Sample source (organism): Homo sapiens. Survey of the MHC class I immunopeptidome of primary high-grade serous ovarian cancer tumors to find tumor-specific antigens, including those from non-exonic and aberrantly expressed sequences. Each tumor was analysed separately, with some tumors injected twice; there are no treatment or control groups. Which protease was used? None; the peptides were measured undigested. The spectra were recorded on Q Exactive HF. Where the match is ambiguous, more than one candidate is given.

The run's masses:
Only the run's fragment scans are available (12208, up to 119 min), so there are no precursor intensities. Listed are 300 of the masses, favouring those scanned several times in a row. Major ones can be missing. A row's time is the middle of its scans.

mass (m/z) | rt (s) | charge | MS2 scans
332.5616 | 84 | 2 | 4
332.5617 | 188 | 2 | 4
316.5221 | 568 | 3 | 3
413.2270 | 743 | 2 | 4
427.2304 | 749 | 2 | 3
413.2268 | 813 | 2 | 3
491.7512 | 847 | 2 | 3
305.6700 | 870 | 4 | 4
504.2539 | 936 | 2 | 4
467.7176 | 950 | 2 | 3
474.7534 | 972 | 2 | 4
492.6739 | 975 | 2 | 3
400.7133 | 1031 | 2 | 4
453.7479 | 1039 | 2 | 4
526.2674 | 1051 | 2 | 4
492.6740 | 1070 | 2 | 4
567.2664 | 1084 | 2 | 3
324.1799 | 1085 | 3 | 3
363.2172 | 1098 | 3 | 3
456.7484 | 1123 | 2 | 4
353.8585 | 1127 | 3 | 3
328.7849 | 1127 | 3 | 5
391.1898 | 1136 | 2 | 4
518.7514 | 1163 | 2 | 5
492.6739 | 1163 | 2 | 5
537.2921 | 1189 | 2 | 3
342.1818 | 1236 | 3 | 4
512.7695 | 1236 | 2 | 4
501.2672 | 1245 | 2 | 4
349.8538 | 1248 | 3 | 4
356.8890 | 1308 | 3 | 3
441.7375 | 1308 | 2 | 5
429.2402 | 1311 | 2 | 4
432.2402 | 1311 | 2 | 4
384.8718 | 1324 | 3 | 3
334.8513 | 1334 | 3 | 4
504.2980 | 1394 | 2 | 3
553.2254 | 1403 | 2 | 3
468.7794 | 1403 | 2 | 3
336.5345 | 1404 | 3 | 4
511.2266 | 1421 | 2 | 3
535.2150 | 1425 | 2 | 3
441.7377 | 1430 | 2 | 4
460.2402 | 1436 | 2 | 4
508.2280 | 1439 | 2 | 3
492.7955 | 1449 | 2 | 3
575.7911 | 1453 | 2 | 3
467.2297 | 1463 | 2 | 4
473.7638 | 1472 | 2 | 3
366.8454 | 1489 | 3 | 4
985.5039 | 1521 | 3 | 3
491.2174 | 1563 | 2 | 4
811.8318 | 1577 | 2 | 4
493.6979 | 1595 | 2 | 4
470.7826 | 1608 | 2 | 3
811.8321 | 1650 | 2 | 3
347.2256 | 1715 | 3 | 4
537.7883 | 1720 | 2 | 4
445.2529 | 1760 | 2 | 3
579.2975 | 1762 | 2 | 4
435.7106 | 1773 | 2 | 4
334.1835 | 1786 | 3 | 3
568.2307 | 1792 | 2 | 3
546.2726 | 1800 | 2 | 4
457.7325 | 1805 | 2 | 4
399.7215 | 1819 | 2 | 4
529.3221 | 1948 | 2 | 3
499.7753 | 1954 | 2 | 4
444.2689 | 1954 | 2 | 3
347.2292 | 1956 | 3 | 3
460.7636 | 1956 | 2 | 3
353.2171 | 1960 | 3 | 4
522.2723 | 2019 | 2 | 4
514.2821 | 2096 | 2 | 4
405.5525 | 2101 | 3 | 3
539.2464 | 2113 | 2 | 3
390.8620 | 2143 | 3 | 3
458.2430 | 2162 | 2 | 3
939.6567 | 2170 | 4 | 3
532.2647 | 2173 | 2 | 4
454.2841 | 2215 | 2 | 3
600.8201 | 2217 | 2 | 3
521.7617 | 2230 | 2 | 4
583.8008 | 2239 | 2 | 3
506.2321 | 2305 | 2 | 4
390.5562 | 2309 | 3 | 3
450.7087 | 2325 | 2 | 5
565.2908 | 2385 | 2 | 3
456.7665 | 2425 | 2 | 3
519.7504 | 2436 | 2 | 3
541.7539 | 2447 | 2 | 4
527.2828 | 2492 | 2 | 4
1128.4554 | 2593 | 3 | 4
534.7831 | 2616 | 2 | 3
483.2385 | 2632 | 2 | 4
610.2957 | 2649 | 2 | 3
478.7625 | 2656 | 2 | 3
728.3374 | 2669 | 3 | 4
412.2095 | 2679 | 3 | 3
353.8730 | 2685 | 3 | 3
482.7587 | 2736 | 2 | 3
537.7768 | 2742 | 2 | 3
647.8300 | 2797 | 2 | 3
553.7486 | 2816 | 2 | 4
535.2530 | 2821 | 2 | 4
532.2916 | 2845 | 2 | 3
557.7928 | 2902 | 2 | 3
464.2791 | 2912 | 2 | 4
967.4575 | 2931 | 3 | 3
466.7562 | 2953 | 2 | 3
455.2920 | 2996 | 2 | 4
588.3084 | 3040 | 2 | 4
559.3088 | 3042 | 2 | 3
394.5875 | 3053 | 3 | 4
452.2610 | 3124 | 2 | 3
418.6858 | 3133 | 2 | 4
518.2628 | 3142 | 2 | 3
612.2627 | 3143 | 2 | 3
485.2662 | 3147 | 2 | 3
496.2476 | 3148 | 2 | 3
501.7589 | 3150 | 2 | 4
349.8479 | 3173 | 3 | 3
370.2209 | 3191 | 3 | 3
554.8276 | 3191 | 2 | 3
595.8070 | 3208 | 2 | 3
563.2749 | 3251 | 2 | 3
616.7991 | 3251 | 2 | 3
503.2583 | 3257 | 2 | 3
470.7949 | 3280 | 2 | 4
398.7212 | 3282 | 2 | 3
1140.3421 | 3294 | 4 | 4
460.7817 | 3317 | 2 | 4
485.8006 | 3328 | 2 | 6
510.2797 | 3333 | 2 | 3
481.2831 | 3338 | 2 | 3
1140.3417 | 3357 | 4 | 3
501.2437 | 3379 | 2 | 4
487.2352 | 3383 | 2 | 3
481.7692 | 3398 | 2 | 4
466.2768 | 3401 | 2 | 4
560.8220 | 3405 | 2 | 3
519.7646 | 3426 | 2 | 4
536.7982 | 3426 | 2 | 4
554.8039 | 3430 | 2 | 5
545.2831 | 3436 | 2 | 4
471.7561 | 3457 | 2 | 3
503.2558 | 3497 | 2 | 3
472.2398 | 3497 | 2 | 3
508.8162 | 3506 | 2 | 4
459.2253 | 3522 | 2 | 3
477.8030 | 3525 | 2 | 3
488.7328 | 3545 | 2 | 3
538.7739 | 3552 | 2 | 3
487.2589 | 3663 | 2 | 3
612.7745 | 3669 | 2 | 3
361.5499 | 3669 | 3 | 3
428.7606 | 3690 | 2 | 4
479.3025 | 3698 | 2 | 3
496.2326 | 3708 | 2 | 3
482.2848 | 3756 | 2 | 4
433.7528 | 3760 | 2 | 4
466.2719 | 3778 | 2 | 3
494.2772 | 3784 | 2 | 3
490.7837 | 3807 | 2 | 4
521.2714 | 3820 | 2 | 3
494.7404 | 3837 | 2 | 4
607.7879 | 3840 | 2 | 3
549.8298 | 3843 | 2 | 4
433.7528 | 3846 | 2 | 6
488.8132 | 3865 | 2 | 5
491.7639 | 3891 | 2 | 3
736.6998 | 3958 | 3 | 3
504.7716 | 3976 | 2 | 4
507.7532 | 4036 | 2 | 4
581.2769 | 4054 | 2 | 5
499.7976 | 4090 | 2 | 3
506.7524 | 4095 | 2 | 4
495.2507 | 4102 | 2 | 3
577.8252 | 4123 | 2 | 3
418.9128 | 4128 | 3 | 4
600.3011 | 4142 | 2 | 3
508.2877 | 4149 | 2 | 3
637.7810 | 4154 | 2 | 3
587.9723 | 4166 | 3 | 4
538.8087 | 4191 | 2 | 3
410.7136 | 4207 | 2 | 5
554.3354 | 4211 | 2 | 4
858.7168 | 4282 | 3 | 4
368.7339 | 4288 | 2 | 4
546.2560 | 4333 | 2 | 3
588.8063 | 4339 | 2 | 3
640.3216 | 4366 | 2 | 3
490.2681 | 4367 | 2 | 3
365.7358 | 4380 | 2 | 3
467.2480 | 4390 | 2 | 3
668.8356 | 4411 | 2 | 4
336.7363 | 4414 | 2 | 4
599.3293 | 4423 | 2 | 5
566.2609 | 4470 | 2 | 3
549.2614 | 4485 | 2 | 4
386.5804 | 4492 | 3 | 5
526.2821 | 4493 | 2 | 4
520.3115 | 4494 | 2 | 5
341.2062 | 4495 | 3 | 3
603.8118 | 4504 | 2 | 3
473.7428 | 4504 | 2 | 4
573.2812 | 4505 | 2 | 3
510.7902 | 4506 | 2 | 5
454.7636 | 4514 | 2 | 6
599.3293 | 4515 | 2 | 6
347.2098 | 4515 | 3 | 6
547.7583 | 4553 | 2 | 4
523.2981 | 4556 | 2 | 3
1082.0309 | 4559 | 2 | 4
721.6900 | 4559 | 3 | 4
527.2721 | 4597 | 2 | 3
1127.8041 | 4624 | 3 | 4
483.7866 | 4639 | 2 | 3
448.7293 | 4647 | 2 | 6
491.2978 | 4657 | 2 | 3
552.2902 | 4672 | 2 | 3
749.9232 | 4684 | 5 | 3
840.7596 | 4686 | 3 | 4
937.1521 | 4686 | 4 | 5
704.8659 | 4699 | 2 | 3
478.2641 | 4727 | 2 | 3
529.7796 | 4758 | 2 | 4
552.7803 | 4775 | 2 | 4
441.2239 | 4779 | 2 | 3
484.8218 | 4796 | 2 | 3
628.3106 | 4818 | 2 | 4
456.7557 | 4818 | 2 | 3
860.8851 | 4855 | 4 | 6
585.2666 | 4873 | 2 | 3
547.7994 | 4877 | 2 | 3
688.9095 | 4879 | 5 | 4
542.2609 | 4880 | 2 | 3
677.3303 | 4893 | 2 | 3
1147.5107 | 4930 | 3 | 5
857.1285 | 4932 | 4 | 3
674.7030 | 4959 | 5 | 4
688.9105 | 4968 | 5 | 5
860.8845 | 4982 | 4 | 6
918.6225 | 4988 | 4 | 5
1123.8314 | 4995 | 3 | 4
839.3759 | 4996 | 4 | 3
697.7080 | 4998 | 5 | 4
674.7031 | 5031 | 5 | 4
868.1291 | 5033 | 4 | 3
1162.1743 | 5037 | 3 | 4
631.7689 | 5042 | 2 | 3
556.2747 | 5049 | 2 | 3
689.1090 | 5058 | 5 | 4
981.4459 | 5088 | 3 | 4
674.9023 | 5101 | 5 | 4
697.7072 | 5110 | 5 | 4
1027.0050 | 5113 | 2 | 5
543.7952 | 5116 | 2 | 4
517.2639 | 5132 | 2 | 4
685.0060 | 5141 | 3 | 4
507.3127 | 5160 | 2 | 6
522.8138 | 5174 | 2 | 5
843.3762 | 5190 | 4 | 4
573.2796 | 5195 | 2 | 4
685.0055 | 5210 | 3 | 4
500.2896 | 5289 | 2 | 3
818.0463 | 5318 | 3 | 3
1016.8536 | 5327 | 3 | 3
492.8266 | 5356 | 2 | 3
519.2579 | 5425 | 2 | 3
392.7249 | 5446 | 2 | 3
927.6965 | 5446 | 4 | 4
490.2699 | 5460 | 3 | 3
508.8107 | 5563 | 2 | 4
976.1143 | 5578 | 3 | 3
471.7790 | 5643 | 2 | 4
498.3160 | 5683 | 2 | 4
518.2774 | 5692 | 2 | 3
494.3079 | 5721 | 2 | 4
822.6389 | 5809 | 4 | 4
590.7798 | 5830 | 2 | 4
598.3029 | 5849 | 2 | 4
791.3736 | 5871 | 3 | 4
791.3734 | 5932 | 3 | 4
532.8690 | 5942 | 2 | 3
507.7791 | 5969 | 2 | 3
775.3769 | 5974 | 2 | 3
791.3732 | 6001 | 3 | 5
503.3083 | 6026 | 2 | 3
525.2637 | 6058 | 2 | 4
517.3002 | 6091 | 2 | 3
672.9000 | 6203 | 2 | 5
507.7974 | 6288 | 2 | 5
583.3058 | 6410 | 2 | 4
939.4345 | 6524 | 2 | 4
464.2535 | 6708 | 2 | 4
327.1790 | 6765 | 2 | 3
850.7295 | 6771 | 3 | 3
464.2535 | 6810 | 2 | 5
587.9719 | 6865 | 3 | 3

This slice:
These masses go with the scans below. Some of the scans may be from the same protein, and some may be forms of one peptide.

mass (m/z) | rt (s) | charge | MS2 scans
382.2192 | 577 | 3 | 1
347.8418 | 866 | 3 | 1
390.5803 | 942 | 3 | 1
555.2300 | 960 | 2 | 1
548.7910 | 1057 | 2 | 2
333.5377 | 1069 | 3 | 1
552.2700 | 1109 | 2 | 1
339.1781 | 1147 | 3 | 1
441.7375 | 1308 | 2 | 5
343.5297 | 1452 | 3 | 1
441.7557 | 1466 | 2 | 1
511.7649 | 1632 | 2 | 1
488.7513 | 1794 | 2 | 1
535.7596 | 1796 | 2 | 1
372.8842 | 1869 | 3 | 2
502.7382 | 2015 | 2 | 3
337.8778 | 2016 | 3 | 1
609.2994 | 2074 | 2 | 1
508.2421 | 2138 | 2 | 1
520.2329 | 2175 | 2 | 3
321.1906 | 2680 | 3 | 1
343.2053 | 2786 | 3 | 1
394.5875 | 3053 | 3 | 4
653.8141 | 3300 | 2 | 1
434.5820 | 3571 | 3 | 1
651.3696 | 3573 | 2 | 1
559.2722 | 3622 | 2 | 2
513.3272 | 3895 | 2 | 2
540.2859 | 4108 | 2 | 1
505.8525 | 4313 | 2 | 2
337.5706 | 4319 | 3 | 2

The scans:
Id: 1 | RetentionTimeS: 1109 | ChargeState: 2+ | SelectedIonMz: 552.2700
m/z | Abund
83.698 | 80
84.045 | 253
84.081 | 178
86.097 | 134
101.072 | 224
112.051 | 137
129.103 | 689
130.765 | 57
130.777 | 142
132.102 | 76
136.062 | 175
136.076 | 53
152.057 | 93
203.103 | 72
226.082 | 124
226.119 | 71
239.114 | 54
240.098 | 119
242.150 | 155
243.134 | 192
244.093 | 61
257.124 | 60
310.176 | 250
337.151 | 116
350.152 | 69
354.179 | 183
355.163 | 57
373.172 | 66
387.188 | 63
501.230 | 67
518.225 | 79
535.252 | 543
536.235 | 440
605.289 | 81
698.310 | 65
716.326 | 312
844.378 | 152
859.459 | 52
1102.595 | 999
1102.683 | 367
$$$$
Marked peaks:
m/z 132.102: y1 +L
m/z 387.188: b3 +KEE
m/z 501.230: b4 +N
m/z 716.326: b6 +SQ
m/z 844.378: b7 +Q
m/z 242.150: y2-H2O
m/z 243.134: y2-NH3
m/z 698.310: b6-H2O
m/z 350.152: b6-NH3++
m/z 84.045: imm(E-H2O)
m/z 84.081: imm(K-NH3)
m/z 86.097: imm(L/I)
m/z 101.072: imm(Q)
Candidates, best first: {"KEENSQQQL": "near certain"}
Protein: Centrosomal protein of 112 kDa (CEP112, Q8N8E3)

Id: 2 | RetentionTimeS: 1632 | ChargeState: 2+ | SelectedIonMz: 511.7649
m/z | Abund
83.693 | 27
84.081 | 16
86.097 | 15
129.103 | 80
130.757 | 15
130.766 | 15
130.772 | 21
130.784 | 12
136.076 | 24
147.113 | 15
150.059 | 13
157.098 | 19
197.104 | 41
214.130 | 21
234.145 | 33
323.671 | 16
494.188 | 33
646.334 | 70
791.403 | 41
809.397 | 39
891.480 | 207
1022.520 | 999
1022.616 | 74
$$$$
Marked peaks:
m/z 150.059: y1 +M
m/z 646.334: y6
m/z 323.671: y6++
m/z 809.397: y7 +Y
m/z 214.130: b2 +GR
m/z 197.104: b2-NH3
m/z 1022.520: parent
m/z 136.076: imm(Y)
Candidates, best first: {"GRYPVRSGM": "very likely"}
Protein: Arylsulfatase L (ARSL, P51690) (or a close relative)

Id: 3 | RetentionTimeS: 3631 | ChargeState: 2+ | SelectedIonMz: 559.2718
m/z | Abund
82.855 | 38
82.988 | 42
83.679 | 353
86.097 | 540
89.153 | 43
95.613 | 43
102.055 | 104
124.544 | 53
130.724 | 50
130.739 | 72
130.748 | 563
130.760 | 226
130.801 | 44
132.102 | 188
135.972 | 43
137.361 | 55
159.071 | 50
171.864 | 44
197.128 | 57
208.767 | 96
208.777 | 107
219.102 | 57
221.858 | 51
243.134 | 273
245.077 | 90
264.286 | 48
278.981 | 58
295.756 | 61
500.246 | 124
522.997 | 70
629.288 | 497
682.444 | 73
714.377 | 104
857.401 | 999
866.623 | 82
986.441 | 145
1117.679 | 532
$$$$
Marked peaks:
m/z 132.102: y1 +I
m/z 500.246: b4
m/z 629.288: b5 +E
m/z 857.401: b7 +ID
m/z 986.441: b8 +E
m/z 243.134: y2-H2O
m/z 245.077: int DE
m/z 86.097: imm(L/I)
m/z 102.055: imm(E)
Candidates, best first: {"REVDEIDEI": "very likely"}
Protein: Transcription elongation factor A protein-like 9 (TCEAL9, Q9UHQ7)

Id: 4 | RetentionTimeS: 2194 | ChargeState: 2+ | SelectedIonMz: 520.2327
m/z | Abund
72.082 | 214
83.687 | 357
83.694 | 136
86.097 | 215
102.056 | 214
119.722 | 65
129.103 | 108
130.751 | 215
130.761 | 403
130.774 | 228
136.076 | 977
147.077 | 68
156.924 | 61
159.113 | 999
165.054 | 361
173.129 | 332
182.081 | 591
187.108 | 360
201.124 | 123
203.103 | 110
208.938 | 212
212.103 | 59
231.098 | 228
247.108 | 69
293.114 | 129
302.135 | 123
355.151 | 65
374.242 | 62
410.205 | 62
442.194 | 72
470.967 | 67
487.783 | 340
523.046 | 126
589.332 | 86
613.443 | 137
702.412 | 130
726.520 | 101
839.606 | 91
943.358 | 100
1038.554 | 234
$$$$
Marked peaks: none
Candidates, best first: no peptide assigned

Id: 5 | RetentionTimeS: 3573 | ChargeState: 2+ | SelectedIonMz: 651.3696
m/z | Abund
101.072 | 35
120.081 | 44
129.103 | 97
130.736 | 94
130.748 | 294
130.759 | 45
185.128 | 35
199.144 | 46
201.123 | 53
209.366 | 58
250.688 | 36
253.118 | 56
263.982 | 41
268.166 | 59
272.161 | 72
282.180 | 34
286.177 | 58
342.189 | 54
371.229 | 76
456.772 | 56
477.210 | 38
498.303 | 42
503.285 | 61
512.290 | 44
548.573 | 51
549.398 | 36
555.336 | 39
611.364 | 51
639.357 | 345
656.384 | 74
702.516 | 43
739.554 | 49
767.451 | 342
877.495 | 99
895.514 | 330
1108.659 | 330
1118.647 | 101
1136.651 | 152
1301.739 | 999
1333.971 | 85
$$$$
Marked peaks:
m/z 342.189: b3 +ARN
m/z 639.357: b6 +PSL
m/z 767.451: b7 +K
m/z 895.514: b8 +Q
m/z 512.290: b9++ +Q
m/z 1136.651: b10 +L
m/z 877.495: b8-H2O
m/z 503.285: b9-H2O++
m/z 1118.647: b10-H2O
m/z 611.364: a6
m/z 1108.659: a10
m/z 1301.739: parent
m/z 498.303: int LKQQ
m/z 101.072: imm(Q)
m/z 120.081: imm(F)
Candidates, best first: {"ARNPSLKQQLF": "near certain"}
Protein: ATP synthase F(0) complex subunit C2, mitochondrial (ATP5MC2, Q06055) (or a close relative)

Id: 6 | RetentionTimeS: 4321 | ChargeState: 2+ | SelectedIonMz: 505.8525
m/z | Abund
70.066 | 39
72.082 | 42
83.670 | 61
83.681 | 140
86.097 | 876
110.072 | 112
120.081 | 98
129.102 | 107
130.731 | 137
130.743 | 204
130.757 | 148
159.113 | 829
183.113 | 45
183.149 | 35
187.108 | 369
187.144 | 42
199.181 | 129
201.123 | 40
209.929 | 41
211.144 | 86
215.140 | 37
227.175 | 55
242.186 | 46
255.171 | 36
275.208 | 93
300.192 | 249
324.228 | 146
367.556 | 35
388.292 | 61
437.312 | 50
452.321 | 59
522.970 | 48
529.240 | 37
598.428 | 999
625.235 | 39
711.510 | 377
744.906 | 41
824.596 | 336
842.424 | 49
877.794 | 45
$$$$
Marked peaks:
m/z 275.208: y2 +KK
m/z 388.292: y3 +L
m/z 598.428: y5 +PI
m/z 711.510: y6 +L
m/z 824.596: y7 +I
m/z 187.108: b2 +SV
m/z 300.192: b3 +I
m/z 129.102: y1-H2O
m/z 159.113: a2
m/z 183.149: int LP-CO
m/z 199.181: int IL-CO
m/z 211.144: int LP
m/z 227.175: int IL
m/z 242.186: int LK
m/z 324.228: int ILP
m/z 437.312: int ILPI
m/z 452.321: int PILK
m/z 70.066: imm(P)
m/z 72.082: imm(V)
m/z 86.097: imm(L/I)
Candidates, best first: {"SVILPILKK": "likely", "SVIIPIKKL": "long shot"}
More than one sequence is compatible with the scan.
Protein: SEC14 domain and spectrin repeat-containing protein 1 (SESTD1, Q86VW0), if the peptide is right

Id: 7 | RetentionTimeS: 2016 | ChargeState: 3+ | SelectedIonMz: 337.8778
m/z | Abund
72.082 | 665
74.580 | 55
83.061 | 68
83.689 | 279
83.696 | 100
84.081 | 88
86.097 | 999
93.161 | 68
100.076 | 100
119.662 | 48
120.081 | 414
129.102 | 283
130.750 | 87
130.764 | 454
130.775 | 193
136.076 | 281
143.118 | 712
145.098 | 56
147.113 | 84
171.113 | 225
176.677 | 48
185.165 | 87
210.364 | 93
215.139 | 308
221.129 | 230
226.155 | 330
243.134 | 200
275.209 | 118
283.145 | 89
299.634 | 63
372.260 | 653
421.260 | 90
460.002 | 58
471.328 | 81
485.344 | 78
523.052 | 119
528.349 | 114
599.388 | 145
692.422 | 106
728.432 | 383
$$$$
Marked peaks:
m/z 147.113: y1 +K
m/z 275.209: y2 +K
m/z 372.260: y3 +P
m/z 485.344: y4 +L
m/z 599.388: y5 +N
m/z 728.432: y6 +E
m/z 421.260: y7++ +I
m/z 171.113: b2 +AV
m/z 129.102: y1-H2O
m/z 143.118: a2
m/z 215.139: int IE-CO
m/z 226.155: int PK
m/z 243.134: int IE
m/z 72.082: imm(V)
m/z 84.081: imm(K-NH3)
m/z 86.097: imm(L/I)
Candidates, best first: {"AVIENLPKK": "near certain"}
Protein: Probable ATP-dependent RNA helicase DDX10 (DDX10, Q13206)

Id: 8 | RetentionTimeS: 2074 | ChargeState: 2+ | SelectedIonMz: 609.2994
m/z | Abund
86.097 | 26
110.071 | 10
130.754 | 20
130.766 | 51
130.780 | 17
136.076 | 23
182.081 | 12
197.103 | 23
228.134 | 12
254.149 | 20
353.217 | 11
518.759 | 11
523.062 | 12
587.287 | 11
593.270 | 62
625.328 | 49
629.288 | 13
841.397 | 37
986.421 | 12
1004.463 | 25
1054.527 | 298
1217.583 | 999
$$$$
Marked peaks:
m/z 182.081: y1 +Y
m/z 625.328: y5
m/z 841.397: y7 +TD
m/z 1004.463: y8 +Y
m/z 593.270: b5
m/z 518.759: b9++
m/z 197.103: b2-NH3
m/z 1217.583: parent
m/z 136.076: imm(Y)
Candidates, best first: {"GRYTDVSTRY": "very likely"}
Protein: Thioredoxin-related transmembrane protein 2 (TMX2, Q9Y320)

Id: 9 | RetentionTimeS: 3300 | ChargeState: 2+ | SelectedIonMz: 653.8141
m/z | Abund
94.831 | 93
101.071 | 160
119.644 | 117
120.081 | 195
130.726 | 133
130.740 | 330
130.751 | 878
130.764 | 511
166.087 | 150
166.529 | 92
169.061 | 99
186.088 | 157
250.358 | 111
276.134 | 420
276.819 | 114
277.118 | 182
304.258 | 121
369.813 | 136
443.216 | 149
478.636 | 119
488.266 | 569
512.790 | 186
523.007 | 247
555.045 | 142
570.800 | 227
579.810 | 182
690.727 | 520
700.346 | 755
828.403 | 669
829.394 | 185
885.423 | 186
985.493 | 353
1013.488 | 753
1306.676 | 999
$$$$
Marked peaks:
m/z 166.087: y1 +F
m/z 488.266: b4
m/z 700.346: b6 +PD
m/z 828.403: b7 +Q
m/z 885.423: b8 +G
m/z 443.216: b8++
m/z 1013.488: b9 +Q
m/z 276.134: y2-H2O
m/z 277.118: y2-NH3
m/z 985.493: a9
m/z 101.071: imm(Q)
m/z 120.081: imm(F)
Candidates, best first: {"MRISPDQGQQF": "near certain"}
Protein: Clathrin heavy chain 1 (CLTC, Q00610)

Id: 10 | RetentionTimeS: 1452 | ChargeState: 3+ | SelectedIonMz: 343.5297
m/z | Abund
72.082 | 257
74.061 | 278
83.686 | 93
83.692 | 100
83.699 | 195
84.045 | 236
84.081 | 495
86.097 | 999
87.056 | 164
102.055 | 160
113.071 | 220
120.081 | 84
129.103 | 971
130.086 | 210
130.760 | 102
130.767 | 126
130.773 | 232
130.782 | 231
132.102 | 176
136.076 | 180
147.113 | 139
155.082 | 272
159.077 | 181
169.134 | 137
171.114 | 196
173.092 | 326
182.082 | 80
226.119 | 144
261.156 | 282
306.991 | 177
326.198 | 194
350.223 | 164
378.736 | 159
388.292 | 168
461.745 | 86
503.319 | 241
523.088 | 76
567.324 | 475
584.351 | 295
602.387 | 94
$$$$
Marked peaks:
m/z 147.113: y1 +K
m/z 74.061: y1++
m/z 388.292: y3 +LK
m/z 503.319: y4 +D
m/z 602.387: y5 +V
m/z 350.223: y6++ +P
m/z 378.736: y7++ +G
m/z 159.077: b2 +GT
m/z 129.103: y1-H2O
m/z 130.086: y1-NH3
m/z 72.082: imm(V)
m/z 84.081: imm(K-NH3)
m/z 86.097: imm(L/I)
m/z 87.056: imm(N)
Candidates, best first: {"GTNGPVDLKK": "near certain"}
Protein: Caspase-3 (CASP3, P42574)

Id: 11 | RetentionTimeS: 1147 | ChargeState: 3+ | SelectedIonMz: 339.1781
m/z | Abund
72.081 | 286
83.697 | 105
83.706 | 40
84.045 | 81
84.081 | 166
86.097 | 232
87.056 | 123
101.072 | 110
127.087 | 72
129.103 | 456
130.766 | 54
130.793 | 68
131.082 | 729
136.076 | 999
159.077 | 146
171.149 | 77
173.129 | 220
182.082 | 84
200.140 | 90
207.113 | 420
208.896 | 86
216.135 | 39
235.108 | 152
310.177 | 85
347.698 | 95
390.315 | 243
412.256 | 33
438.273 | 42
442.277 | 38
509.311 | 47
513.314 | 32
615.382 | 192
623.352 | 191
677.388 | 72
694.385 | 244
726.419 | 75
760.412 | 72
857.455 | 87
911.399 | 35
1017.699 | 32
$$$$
Marked peaks:
m/z 182.082: y1 +Y
m/z 310.177: y2 +K
m/z 438.273: y3 +K
m/z 509.311: y4 +A
m/z 623.352: y5 +N
m/z 694.385: y6 +A
m/z 347.698: y6++
m/z 857.455: y7 +Y
m/z 159.077: b2 +SA
m/z 131.082: a2
m/z 200.140: int AK
m/z 207.113: int AY-CO
m/z 235.108: int AY
m/z 442.277: int NAKK
m/z 84.081: imm(K-NH3)
m/z 87.056: imm(N)
m/z 136.076: imm(Y)
Candidates, best first: {"SAYANAKKY": "near certain"}
Protein: Ribosome quality control complex subunit NEMF (NEMF, O60524)

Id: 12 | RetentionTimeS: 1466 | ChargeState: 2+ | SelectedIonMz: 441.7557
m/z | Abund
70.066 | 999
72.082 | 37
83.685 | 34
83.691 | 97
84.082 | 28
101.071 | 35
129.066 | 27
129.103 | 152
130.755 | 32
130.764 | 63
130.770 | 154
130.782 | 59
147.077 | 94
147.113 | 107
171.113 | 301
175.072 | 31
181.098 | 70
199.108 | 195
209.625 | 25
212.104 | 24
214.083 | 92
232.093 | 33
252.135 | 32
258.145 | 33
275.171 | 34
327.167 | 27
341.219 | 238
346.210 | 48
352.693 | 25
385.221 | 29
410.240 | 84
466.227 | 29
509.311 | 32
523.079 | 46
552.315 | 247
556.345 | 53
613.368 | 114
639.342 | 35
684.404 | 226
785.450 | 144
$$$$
Marked peaks:
m/z 147.113: y1 +K
m/z 275.171: y2 +Q
m/z 346.210: y3 +A
m/z 556.345: y5 +PL
m/z 613.368: y6 +G
m/z 684.404: y7 +A
m/z 785.450: y8 +T
m/z 199.108: b2 +PT
m/z 327.167: b4 +AG
m/z 129.103: y1-H2O
m/z 258.145: y2-NH3
m/z 181.098: b2-H2O
m/z 252.135: b3-H2O
m/z 171.113: a2
m/z 129.066: int AG
m/z 410.240: int PLAQ
m/z 70.066: imm(P)
m/z 84.082: imm(K-NH3)
m/z 101.071: imm(Q)
Candidates, best first: {"PTAGPLAQK": "near certain"}
Protein: Sialic acid-binding Ig-like lectin 10 (SIGLEC10, Q96LC7)

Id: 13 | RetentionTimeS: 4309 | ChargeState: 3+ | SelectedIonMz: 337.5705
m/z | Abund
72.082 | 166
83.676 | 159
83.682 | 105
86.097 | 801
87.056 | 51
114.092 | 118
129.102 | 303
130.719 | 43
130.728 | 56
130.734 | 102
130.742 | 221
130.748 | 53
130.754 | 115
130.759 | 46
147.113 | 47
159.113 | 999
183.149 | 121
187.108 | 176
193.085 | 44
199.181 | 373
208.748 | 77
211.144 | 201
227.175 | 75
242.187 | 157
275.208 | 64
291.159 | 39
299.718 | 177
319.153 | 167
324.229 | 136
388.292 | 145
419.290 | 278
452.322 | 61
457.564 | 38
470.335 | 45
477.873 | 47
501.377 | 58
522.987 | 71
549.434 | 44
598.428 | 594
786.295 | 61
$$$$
Marked peaks:
m/z 147.113: y1 +K
m/z 275.208: y2 +K
m/z 388.292: y3 +L
m/z 501.377: y4 +I
m/z 598.428: y5 +P
m/z 299.718: y5++
m/z 187.108: b2 +SV
m/z 129.102: y1-H2O
m/z 159.113: a2
m/z 183.149: int LP-CO
m/z 199.181: int IL-CO
m/z 211.144: int LP
m/z 227.175: int IL
m/z 242.187: int LK
m/z 324.229: int ILP
m/z 452.322: int PILK
m/z 72.082: imm(V)
m/z 86.097: imm(L/I)
Candidates, best first: {"SVILPILKK": "near certain"}
Protein: SEC14 domain and spectrin repeat-containing protein 1 (SESTD1, Q86VW0)

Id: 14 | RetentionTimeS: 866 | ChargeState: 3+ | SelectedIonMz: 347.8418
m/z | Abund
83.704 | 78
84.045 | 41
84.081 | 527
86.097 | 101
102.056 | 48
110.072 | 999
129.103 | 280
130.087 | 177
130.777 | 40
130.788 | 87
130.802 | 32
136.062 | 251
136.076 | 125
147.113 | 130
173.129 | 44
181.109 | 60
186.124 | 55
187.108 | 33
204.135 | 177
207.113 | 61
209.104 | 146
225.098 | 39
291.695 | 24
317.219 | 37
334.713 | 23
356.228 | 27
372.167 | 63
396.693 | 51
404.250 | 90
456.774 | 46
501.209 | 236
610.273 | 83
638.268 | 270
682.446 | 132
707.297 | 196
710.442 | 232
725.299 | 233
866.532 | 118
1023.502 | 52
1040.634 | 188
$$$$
Marked peaks:
m/z 147.113: y1 +K
m/z 204.135: y2 +G
m/z 317.219: y3 +L
m/z 404.250: y4 +S
m/z 209.104: b2 +HA
m/z 372.167: b3 +Y
m/z 501.209: b4 +E
m/z 638.268: b5 +H
m/z 725.299: b6 +S
m/z 129.103: y1-H2O
m/z 130.087: y1-NH3
m/z 186.124: y2-H2O
m/z 187.108: y2-NH3
m/z 707.297: b6-H2O
m/z 181.109: a2
m/z 610.273: a5
m/z 225.098: int HS
m/z 84.045: imm(E-H2O)
m/z 84.081: imm(K-NH3)
m/z 86.097: imm(L/I)
m/z 102.056: imm(E)
m/z 110.072: imm(H)
m/z 136.076: imm(Y)
Candidates, best first: {"HAYEHSLGK": "near certain"}
Protein: Perilipin-3 (PLIN3, O60664)

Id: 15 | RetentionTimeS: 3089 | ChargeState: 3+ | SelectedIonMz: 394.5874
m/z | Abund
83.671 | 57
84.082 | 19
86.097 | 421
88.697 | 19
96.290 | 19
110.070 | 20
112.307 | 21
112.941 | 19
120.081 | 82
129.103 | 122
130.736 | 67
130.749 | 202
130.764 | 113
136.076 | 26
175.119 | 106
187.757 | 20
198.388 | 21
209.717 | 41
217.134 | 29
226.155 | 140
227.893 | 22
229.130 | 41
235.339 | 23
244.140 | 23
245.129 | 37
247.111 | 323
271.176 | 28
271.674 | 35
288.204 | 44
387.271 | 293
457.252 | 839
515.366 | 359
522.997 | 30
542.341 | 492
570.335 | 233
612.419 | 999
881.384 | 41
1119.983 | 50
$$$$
Marked peaks:
m/z 175.119: y1 +R
m/z 288.204: y2 +L
m/z 387.271: y3 +V
m/z 515.366: y4 +K
m/z 612.419: y5 +P
m/z 244.140: b2 +SR
m/z 457.252: b4 +VN
m/z 229.130: b4++
m/z 570.335: b5 +I
m/z 271.176: y2-NH3
m/z 542.341: a5
m/z 226.155: int PK
m/z 84.082: imm(K-NH3)
m/z 86.097: imm(L/I)
Candidates, best first: {"SRVNIPKVLR": "near certain"}
Protein: Clathrin heavy chain 1 (CLTC, Q00610) (or a close relative)

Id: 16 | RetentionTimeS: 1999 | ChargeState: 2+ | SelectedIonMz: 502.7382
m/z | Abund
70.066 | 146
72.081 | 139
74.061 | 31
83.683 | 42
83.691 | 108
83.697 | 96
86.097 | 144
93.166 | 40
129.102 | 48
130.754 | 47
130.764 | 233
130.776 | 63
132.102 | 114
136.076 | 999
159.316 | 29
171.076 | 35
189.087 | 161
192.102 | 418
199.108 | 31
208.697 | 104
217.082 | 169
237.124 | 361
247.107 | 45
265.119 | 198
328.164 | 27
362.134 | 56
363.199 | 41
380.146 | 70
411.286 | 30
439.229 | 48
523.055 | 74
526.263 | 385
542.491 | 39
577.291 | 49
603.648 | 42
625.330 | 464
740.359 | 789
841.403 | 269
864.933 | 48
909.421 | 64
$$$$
Compared with scan 8, this peptide measures about 213.12 Da lighter. Shared peaks include that scan's y5 and y7. Shifted by that mass: scan 8's b5 to 380.146 (b3 here).
Marked peaks:
m/z 439.229: y3 +TRY
m/z 526.263: y4 +S
m/z 625.330: y5 +V
m/z 740.359: y6 +D
m/z 841.403: y7 +T
m/z 265.119: b2 +YT
m/z 380.146: b3 +D
m/z 247.107: b2-H2O
m/z 362.134: b3-H2O
m/z 237.124: a2
m/z 171.076: int ST-H2O
m/z 189.087: int ST
m/z 217.082: int TD
m/z 72.081: imm(V)
m/z 74.061: imm(T)
m/z 136.076: imm(Y)
Candidates, best first: {"YTDVSTRY": "near certain"}
Protein: Thioredoxin-related transmembrane protein 2 (TMX2, Q9Y320)

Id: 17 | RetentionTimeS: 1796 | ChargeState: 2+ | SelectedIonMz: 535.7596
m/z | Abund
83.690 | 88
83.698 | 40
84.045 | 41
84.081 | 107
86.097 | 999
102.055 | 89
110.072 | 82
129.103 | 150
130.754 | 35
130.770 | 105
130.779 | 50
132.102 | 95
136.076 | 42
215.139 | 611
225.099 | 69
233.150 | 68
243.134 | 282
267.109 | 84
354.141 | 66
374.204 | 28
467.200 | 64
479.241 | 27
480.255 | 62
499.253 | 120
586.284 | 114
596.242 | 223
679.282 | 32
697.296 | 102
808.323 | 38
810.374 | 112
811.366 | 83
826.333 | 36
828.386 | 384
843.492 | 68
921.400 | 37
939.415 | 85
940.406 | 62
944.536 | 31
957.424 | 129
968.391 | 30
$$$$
Marked peaks:
m/z 132.102: y1 +L
m/z 233.150: y2 +T
m/z 499.253: y4 +HE
m/z 586.284: y5 +S
m/z 828.386: y7 +NQ
m/z 957.424: y8 +E
m/z 243.134: b2 +LE
m/z 939.415: b8
m/z 810.374: y7-H2O
m/z 811.366: y7-NH3
m/z 940.406: y8-NH3
m/z 921.400: b8-H2O
m/z 215.139: a2
m/z 225.099: int SH
m/z 267.109: int HE
m/z 354.141: int SHE
m/z 467.200: int NQSH
m/z 84.045: imm(E-H2O)
m/z 86.097: imm(L/I)
m/z 102.055: imm(E)
m/z 110.072: imm(H)
Candidates, best first: {"LENQSHETL": "near certain"}
Protein: Nestin (NES, P48681)

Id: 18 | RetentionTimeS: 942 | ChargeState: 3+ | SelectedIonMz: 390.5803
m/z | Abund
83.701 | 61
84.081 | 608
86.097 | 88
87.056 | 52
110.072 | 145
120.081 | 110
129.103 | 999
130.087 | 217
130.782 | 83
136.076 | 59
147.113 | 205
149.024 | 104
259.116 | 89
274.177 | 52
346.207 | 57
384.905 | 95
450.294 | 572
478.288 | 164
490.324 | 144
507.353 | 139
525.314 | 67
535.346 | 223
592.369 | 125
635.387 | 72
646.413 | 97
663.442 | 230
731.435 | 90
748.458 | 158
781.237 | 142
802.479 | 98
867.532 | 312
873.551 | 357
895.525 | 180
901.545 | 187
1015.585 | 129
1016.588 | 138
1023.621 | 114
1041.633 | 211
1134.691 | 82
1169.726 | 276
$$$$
Marked peaks:
m/z 147.113: y1 +K
m/z 635.387: y6
m/z 1041.633: y9 +RIH
m/z 535.346: b4
m/z 592.369: b5 +G
m/z 748.458: b7 +VG
m/z 895.525: b8 +F
m/z 1023.621: b9 +K
m/z 129.103: y1-H2O
m/z 130.087: y1-NH3
m/z 731.435: b7-NH3
m/z 507.353: a4
m/z 867.532: a8
m/z 384.905: parent-NH3+++
m/z 1169.726: parent
m/z 84.081: imm(K-NH3)
m/z 86.097: imm(L/I)
m/z 110.072: imm(H)
m/z 120.081: imm(F)
Candidates, best first: {"KRIHGVGFKK": "near certain"}
Protein: Large ribosomal subunit protein eL31 (RPL31, P62899)

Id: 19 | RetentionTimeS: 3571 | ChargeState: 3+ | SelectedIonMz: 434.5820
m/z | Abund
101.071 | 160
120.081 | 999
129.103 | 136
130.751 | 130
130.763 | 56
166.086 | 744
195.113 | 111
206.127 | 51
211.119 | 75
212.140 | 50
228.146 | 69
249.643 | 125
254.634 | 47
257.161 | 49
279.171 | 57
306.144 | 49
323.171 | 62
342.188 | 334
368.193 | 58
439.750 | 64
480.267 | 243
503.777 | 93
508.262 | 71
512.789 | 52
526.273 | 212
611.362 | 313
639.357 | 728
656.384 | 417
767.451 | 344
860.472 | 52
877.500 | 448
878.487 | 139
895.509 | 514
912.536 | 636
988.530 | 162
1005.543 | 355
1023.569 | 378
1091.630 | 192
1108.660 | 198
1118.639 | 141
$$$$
The same neutral mass as scan 5, at another charge and at about the same time. Shared peaks include that scan's b3, b6, b7 and b8.
Marked peaks:
m/z 166.086: y1 +F
m/z 279.171: y2 +L
m/z 228.146: b2 +AR
m/z 342.188: b3 +N
m/z 526.273: b5 +PS
m/z 639.357: b6 +L
m/z 767.451: b7 +K
m/z 895.509: b8 +Q
m/z 1023.569: b9 +Q
m/z 211.119: b2-NH3
m/z 508.262: b5-H2O
m/z 254.634: b5-H2O++
m/z 877.500: b8-H2O
m/z 878.487: b8-NH3
m/z 439.750: b8-NH3++
m/z 503.777: b9-NH3++
m/z 1118.639: b10-H2O
m/z 611.362: a6
m/z 257.161: int KQ
m/z 101.071: imm(Q)
m/z 120.081: imm(F)
Candidates, best first: {"ARNPSLKQQLF": "near certain"}
Protein: ATP synthase F(0) complex subunit C2, mitochondrial (ATP5MC2, Q06055) (or a close relative)

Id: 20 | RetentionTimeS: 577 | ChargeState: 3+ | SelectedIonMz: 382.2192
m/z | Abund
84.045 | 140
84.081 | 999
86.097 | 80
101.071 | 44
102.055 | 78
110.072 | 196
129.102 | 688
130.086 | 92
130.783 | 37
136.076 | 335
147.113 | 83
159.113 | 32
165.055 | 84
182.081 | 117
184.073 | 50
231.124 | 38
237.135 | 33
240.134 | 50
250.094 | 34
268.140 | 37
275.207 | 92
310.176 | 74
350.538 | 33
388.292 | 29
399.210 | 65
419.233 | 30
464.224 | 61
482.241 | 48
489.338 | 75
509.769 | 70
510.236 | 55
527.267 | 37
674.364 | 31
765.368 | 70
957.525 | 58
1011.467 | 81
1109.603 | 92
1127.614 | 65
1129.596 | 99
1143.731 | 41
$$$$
Marked peaks:
m/z 147.113: y1 +K
m/z 275.207: y2 +K
m/z 388.292: y3 +I
m/z 489.338: y4 +T
m/z 399.210: b3 +QRN
m/z 527.267: b4 +Q
m/z 129.102: y1-H2O
m/z 130.086: y1-NH3
m/z 268.140: b2-NH3
m/z 510.236: b4-NH3
m/z 101.071: a1
m/z 84.045: imm(E-H2O)
m/z 84.081: imm(K-NH3)
m/z 86.097: imm(L/I)
m/z 102.055: imm(E)
Candidates, best first: {"QRNQETIKK": "near certain"}
Protein: ATP-dependent RNA helicase DDX50 (DDX50, Q9BQ39)

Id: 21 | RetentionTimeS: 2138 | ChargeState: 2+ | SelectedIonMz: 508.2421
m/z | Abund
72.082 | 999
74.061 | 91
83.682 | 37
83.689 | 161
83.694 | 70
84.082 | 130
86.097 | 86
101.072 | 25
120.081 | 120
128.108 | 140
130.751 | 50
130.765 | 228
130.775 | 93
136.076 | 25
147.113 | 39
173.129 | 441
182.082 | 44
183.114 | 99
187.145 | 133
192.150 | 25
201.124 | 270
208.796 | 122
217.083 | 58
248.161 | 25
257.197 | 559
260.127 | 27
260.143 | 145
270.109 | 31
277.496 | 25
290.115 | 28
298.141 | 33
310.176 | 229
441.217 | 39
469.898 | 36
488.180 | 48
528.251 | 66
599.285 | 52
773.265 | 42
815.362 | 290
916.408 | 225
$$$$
Marked peaks:
m/z 182.082: y1 +Y
m/z 310.176: y2 +K
m/z 441.217: y3 +M
m/z 528.251: y4 +S
m/z 599.285: y5 +A
m/z 815.362: y7 +DT
m/z 916.408: y8 +T
m/z 201.124: b2 +VT
m/z 183.114: b2-H2O
m/z 298.141: b3-H2O
m/z 173.129: a2
m/z 217.083: int TD
m/z 260.127: int TAS
m/z 260.143: int MK
m/z 290.115: int ASM
m/z 72.082: imm(V)
m/z 74.061: imm(T)
m/z 84.082: imm(K-NH3)
m/z 136.076: imm(Y)
Candidates, best first: {"VTDTASMKY": "near certain"}
Protein: Phospholipase B-like 1 (PLBD1, Q6P4A8)

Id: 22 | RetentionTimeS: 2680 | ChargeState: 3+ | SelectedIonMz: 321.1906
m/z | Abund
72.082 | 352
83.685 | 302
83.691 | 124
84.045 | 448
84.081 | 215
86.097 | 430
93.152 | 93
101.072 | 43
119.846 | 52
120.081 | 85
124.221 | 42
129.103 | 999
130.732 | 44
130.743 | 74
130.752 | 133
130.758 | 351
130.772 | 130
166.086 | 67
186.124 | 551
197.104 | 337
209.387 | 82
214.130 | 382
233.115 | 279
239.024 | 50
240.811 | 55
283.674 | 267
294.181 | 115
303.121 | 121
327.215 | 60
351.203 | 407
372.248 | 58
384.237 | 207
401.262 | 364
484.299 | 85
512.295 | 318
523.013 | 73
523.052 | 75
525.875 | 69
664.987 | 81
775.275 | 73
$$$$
Marked peaks:
m/z 166.086: y1 +F
m/z 294.181: y2 +K
m/z 351.203: y3 +G
m/z 214.130: b2 +GR
m/z 327.215: b3 +I
m/z 384.237: b4 +G
m/z 512.295: b5 +Q
m/z 197.104: b2-NH3
m/z 484.299: a5
m/z 72.082: imm(V)
m/z 84.045: imm(Q-NH3)
m/z 84.081: imm(K-NH3)
m/z 86.097: imm(L/I)
m/z 101.072: imm(Q)
m/z 120.081: imm(F)
Candidates, best first: {"GRIGQVGKF": "near certain"}
Protein: 40S small subunit processome assembly factor 1 (FSAF1, Q8NDD1)

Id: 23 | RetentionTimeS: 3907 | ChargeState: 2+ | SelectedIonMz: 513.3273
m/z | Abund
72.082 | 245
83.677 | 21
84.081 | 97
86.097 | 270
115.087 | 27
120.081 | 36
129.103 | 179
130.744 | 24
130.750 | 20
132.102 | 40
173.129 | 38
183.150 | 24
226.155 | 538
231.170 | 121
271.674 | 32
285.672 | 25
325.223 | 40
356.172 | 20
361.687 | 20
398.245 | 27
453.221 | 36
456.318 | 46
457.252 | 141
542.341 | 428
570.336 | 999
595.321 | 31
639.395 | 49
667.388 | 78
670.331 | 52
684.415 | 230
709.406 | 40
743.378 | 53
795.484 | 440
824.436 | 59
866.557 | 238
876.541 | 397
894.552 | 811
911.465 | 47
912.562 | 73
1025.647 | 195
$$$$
Relative to scan 15, this peptide measures about 156.10 Da lighter. Recurring here: scan 15's b4 and b5. Moved by the same mass: that scan's y2 to 132.102 (y1 here), y3 to 231.170 (y2 here), y5 to 456.318 (y4 here).
Marked peaks:
m/z 132.102: y1 +L
m/z 231.170: y2 +V
m/z 456.318: y4 +PK
m/z 457.252: b4
m/z 570.336: b5 +I
m/z 285.672: b5++
m/z 667.388: b6 +P
m/z 795.484: b7 +K
m/z 398.245: b7++
m/z 894.552: b8 +V
m/z 876.541: b8-H2O
m/z 542.341: a5
m/z 639.395: a6
m/z 866.557: a8
m/z 1025.647: parent
m/z 226.155: int PK
m/z 325.223: int PKV
m/z 72.082: imm(V)
m/z 84.081: imm(K-NH3)
m/z 86.097: imm(L/I)
Candidates, best first: {"SRVNIPKVL": "near certain"}
Protein: Clathrin heavy chain 1 (CLTC, Q00610) (or a close relative)

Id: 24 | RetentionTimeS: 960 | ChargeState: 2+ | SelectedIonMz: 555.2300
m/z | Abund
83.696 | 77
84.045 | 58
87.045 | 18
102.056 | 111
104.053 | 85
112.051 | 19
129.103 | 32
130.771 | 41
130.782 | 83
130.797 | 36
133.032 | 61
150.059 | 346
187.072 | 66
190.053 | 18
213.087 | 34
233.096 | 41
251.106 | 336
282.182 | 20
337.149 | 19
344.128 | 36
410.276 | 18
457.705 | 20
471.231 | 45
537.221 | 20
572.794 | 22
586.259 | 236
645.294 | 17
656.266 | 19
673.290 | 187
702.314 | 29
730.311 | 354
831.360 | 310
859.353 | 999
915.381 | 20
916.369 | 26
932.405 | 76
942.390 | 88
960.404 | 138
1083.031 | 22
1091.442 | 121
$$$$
Marked peaks:
m/z 150.059: y1 +M
m/z 251.106: y2 +T
m/z 471.231: b4
m/z 586.259: b5 +D
m/z 673.290: b6 +S
m/z 337.149: b6++
m/z 730.311: b7 +G
m/z 859.353: b8 +E
m/z 960.404: b9 +T
m/z 233.096: y2-H2O
m/z 656.266: b6-NH3
m/z 942.390: b9-H2O
m/z 645.294: a6
m/z 702.314: a7
m/z 831.360: a8
m/z 932.405: a9
m/z 187.072: int GE
m/z 84.045: imm(E-H2O)
m/z 102.056: imm(E)
m/z 104.053: imm(M)
Candidates, best first: {"REANDSGETM": "near certain"}
Protein: V-set and immunoglobulin domain-containing protein 4 (VSIG4, Q9Y279)

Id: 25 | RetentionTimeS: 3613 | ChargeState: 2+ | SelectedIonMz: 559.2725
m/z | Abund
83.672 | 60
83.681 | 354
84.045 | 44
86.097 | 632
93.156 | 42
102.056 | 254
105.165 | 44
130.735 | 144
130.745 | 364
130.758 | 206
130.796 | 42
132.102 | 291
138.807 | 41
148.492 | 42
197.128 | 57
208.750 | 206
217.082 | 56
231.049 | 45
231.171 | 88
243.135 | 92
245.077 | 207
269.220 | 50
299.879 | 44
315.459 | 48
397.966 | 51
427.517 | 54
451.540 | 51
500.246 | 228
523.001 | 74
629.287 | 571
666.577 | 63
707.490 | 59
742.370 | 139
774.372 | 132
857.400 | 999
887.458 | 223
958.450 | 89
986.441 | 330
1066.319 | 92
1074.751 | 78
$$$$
Same precursor as scan 3 and at about the same time. Recurring here: scan 3's b4, b5, b7, b8 and y1.
Marked peaks:
m/z 132.102: y1 +I
m/z 500.246: b4
m/z 629.287: b5 +E
m/z 742.370: b6 +I
m/z 857.400: b7 +D
m/z 986.441: b8 +E
m/z 243.135: y2-H2O
m/z 958.450: a8
m/z 217.082: int DE-CO
m/z 245.077: int DE
m/z 84.045: imm(E-H2O)
m/z 86.097: imm(L/I)
m/z 102.056: imm(E)
Candidates, best first: {"REVDEIDEI": "very likely"}
Protein: Transcription elongation factor A protein-like 9 (TCEAL9, Q9UHQ7)

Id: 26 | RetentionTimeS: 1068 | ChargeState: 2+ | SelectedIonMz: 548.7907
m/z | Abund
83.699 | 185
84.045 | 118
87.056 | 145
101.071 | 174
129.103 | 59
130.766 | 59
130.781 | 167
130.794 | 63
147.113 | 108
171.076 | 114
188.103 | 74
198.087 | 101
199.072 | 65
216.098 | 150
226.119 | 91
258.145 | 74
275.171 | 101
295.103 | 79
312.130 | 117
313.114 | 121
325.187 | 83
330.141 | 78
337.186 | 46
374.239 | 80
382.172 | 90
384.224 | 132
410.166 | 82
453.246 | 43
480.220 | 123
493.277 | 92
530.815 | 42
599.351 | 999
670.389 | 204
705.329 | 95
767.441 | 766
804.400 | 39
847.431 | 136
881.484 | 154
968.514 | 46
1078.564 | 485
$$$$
Marked peaks:
m/z 147.113: y1 +K
m/z 275.171: y2 +Q
m/z 374.239: y3 +V
m/z 599.351: y5 +PQ
m/z 670.389: y6 +A
m/z 767.441: y7 +P
m/z 384.224: y7++
m/z 881.484: y8 +N
m/z 968.514: y9 +S
m/z 216.098: b2 +QS
m/z 330.141: b3 +N
m/z 129.103: y1-H2O
m/z 258.145: y2-NH3
m/z 198.087: b2-H2O
m/z 199.072: b2-NH3
m/z 312.130: b3-H2O
m/z 313.114: b3-NH3
m/z 410.166: b4-NH3
m/z 480.220: b5-H2O
m/z 705.329: b7-H2O
m/z 804.400: b8-H2O
m/z 101.071: a1
m/z 188.103: a2
m/z 226.119: int PQ
m/z 325.187: int PQV
m/z 453.246: int PQVQ
m/z 493.277: int PAPQV
m/z 84.045: imm(Q-NH3)
m/z 87.056: imm(N)
Candidates, best first: {"QSNPAPQVQK": "near certain"}
Protein: Phosphatidylinositol 4,5-bisphosphate 3-kinase catalytic subunit delta isoform (PIK3CD, O00329)

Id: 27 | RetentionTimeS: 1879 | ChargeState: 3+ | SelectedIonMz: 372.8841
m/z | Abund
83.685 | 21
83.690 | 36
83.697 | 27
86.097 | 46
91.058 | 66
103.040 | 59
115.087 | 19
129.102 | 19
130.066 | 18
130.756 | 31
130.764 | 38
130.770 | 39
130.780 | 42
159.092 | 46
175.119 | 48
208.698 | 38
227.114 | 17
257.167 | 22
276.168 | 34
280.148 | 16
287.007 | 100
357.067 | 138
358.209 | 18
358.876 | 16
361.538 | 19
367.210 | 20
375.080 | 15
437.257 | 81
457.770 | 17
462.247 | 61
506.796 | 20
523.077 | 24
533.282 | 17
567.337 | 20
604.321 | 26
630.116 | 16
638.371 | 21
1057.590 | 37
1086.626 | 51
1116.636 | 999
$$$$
Marked peaks:
m/z 175.119: y1 +R
m/z 276.168: y2 +T
m/z 462.247: y3 +W
m/z 533.282: y4 +A
m/z 604.321: y5 +A
m/z 437.257: y7++ +IR
m/z 257.167: b4++
m/z 506.796: y8-NH3++
m/z 227.114: b2-NH3
m/z 567.337: b5-NH3
m/z 638.371: b6-NH3
m/z 367.210: parent-NH3+++
m/z 1116.636: parent
m/z 86.097: imm(L/I)
m/z 159.092: imm(W)
Candidates, best first: {"SRIRAAWTR": "near certain"}
Protein: Nidogen-1 (NID1, P14543)

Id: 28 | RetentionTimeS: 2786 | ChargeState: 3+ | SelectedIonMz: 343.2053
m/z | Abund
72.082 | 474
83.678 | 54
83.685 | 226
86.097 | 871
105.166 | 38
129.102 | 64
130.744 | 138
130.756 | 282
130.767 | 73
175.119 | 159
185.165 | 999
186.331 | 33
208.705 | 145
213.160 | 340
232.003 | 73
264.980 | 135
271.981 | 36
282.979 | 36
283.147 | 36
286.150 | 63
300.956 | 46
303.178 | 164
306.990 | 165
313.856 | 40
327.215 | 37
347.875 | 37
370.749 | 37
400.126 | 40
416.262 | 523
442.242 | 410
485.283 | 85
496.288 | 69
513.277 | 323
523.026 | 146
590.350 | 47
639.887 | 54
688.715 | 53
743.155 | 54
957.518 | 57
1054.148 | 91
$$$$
Marked peaks:
m/z 175.119: y1 +R
m/z 303.178: y2 +Q
m/z 416.262: y3 +L
m/z 327.215: b3 +GRL
m/z 442.242: b4 +D
m/z 513.277: b5 +A
m/z 286.150: y2-NH3
m/z 485.283: a5
m/z 185.165: int VL-CO
m/z 213.160: int VL
m/z 72.082: imm(V)
m/z 86.097: imm(L/I)
Candidates, best first: {"GRLDAVLQR": "near certain"}
Protein: Protein PML (PML, P29590)

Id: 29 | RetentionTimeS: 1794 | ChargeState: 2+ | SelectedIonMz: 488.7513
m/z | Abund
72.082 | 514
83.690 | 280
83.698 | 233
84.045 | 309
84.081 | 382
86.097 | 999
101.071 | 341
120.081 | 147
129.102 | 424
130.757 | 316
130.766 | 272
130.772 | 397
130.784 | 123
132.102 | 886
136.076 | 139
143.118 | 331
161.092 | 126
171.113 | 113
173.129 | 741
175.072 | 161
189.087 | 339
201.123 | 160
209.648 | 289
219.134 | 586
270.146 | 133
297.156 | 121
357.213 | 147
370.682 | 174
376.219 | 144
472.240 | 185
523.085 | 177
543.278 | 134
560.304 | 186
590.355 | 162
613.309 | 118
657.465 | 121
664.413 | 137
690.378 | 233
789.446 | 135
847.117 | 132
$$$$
Marked peaks:
m/z 132.102: y1 +L
m/z 219.134: y2 +S
m/z 357.213: b3 +KEV
m/z 472.240: b4 +D
m/z 543.278: b5 +A
m/z 201.123: y2-H2O
m/z 370.682: b7-H2O++
m/z 72.082: imm(V)
m/z 84.045: imm(E-H2O)
m/z 84.081: imm(K-NH3)
m/z 86.097: imm(L/I)
m/z 101.071: imm(Q)
Candidates, best first: {"KEVDAQSSL": "near certain"}
Protein: Nesprin-1 (SYNE1, Q8NF91)

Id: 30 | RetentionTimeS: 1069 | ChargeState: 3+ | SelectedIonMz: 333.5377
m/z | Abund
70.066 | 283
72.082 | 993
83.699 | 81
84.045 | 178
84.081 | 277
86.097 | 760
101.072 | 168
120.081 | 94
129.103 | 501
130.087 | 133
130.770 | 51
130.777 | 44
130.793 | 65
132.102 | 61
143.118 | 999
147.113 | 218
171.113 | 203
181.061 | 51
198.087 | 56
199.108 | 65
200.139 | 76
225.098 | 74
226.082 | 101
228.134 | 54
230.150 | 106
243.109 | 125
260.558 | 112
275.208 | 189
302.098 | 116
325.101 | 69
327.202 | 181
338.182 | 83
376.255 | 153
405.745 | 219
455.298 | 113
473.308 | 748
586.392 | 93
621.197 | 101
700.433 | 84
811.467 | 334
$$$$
Marked peaks:
m/z 147.113: y1 +K
m/z 275.208: y2 +K
m/z 376.255: y3 +T
m/z 473.308: y4 +P
m/z 586.392: y5 +L
m/z 700.433: y6 +N
m/z 171.113: b2 +AV
m/z 129.103: y1-H2O
m/z 130.087: y1-NH3
m/z 455.298: y4-H2O
m/z 811.467: y7-NH3
m/z 405.745: y7-H2O++
m/z 143.118: a2
m/z 199.108: int PT
m/z 200.139: int VQ-CO
m/z 228.134: int VQ
m/z 230.150: int TK
m/z 243.109: int QN
m/z 327.202: int PTK
m/z 70.066: imm(P)
m/z 72.082: imm(V)
m/z 84.045: imm(Q-NH3)
m/z 84.081: imm(K-NH3)
m/z 86.097: imm(L/I)
m/z 101.072: imm(Q)
Candidates, best first: {"AVQNLPTKK": "near certain"}
Protein: Rho GTPase-activating protein 18 (ARHGAP18, Q8N392)

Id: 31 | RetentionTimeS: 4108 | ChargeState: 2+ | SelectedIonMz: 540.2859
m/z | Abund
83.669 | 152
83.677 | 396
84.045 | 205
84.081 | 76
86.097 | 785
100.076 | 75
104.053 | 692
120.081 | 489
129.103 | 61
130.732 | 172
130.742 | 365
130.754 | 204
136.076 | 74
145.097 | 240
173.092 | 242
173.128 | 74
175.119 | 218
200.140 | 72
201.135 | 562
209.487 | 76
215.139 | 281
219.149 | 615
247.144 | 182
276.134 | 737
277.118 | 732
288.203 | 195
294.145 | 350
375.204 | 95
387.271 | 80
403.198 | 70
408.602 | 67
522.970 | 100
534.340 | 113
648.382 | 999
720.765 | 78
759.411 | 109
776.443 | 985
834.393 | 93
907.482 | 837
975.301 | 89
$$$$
Marked peaks: none
Candidates, best first: unassigned

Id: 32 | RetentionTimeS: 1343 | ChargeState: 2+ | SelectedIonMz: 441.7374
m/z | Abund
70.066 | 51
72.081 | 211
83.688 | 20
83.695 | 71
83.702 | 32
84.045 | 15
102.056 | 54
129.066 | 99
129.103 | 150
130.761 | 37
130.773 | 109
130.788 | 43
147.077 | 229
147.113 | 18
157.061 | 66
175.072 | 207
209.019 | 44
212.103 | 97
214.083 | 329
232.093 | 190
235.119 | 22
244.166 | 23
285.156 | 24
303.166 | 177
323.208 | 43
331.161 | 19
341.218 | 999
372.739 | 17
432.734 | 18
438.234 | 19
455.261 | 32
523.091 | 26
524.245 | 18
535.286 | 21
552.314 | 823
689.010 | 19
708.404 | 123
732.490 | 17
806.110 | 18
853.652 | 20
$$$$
Marked peaks:
m/z 147.113: y1 +K
m/z 244.166: y2 +P
m/z 341.218: y3 +P
m/z 455.261: y4 +N
m/z 552.314: y5 +P
m/z 708.404: y7 +GV
m/z 175.072: b2 +SS
m/z 232.093: b3 +G
m/z 331.161: b4 +V
m/z 129.103: y1-H2O
m/z 323.208: y3-H2O
m/z 438.234: y4-NH3
m/z 535.286: y5-NH3
m/z 157.061: b2-H2O
m/z 214.083: b3-H2O
m/z 524.245: b6-H2O
m/z 147.077: a2
m/z 303.166: a4
m/z 432.734: parent-H2O++
m/z 212.103: int PN
m/z 70.066: imm(P)
m/z 72.081: imm(V)
Candidates, best first: {"SSGVPNPPK": "near certain"}
Protein: General transcription factor 3C polypeptide 2 (GTF3C2, Q8WUA4)

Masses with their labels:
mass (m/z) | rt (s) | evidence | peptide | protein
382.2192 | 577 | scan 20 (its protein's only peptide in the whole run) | QRNQETIKK | DDX50 (rests on one peptide)
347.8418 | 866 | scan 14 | HAYEHSLGK | PLIN3
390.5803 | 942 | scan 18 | KRIHGVGFKK | RPL31
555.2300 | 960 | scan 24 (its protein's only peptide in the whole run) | REANDSGETM | VSIG4 (rests on one peptide)
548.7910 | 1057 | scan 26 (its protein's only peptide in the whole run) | QSNPAPQVQK | PIK3CD (rests on one peptide)
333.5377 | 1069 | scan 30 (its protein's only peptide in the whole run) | AVQNLPTKK | ARHGAP18 (rests on one peptide)
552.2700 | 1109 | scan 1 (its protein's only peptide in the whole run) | KEENSQQQL | CEP112 (rests on one peptide)
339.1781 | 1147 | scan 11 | SAYANAKKY | NEMF
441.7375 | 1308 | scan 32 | SSGVPNPPK | GTF3C2
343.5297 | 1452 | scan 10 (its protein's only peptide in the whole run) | GTNGPVDLKK | CASP3 (rests on one peptide)
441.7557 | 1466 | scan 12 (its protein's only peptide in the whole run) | PTAGPLAQK | SIGLEC10 (rests on one peptide)
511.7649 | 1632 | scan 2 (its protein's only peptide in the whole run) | GRYPVRSGM | ARSL (or a close relative) (rests on one peptide)
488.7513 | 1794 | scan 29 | KEVDAQSSL | SYNE1
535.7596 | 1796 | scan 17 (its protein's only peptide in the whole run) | LENQSHETL | NES (rests on one peptide)
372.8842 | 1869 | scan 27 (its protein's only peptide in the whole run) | SRIRAAWTR | NID1 (rests on one peptide)
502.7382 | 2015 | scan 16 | YTDVSTRY | TMX2
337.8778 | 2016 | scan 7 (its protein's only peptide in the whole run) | AVIENLPKK | DDX10 (rests on one peptide)
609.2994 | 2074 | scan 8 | GRYTDVSTRY | TMX2
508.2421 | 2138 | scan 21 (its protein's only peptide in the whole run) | VTDTASMKY | PLBD1 (rests on one peptide)
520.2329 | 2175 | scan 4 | unassigned | -
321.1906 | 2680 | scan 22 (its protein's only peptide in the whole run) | GRIGQVGKF | FSAF1 (rests on one peptide)
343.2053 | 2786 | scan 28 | GRLDAVLQR | PML
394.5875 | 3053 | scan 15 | SRVNIPKVLR | CLTC (or a close relative)
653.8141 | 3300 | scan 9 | MRISPDQGQQF | CLTC
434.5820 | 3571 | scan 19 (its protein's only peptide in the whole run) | ARNPSLKQQLF | ATP5MC2 (or a close relative) (rests on one peptide)
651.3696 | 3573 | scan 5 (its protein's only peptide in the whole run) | ARNPSLKQQLF | ATP5MC2 (or a close relative) (rests on one peptide)
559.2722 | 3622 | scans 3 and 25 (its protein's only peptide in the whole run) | REVDEIDEI | TCEAL9 (rests on one peptide)
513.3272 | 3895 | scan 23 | SRVNIPKVL | CLTC (or a close relative)
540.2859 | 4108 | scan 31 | unassigned | -
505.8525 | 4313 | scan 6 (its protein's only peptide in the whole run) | SVILPILKK (uncertain) | SESTD1, if the peptide is right (rests on one peptide)
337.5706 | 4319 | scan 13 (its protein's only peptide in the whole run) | SVILPILKK | SESTD1 (rests on one peptide)

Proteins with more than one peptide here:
- Scans 8 and 16: 2 peptides of Thioredoxin-related transmembrane protein 2 (TMX2, Q9Y320). These scans cover residues 197-206 of its 296 residues.
- Scans 9, 15 and 23: 3 peptides of Clathrin heavy chain 1 (CLTC, Q00610). These scans cover residues 522-532 and 1341-1350 of its 1675 residues. 2 of the peptides could also come from a close relative.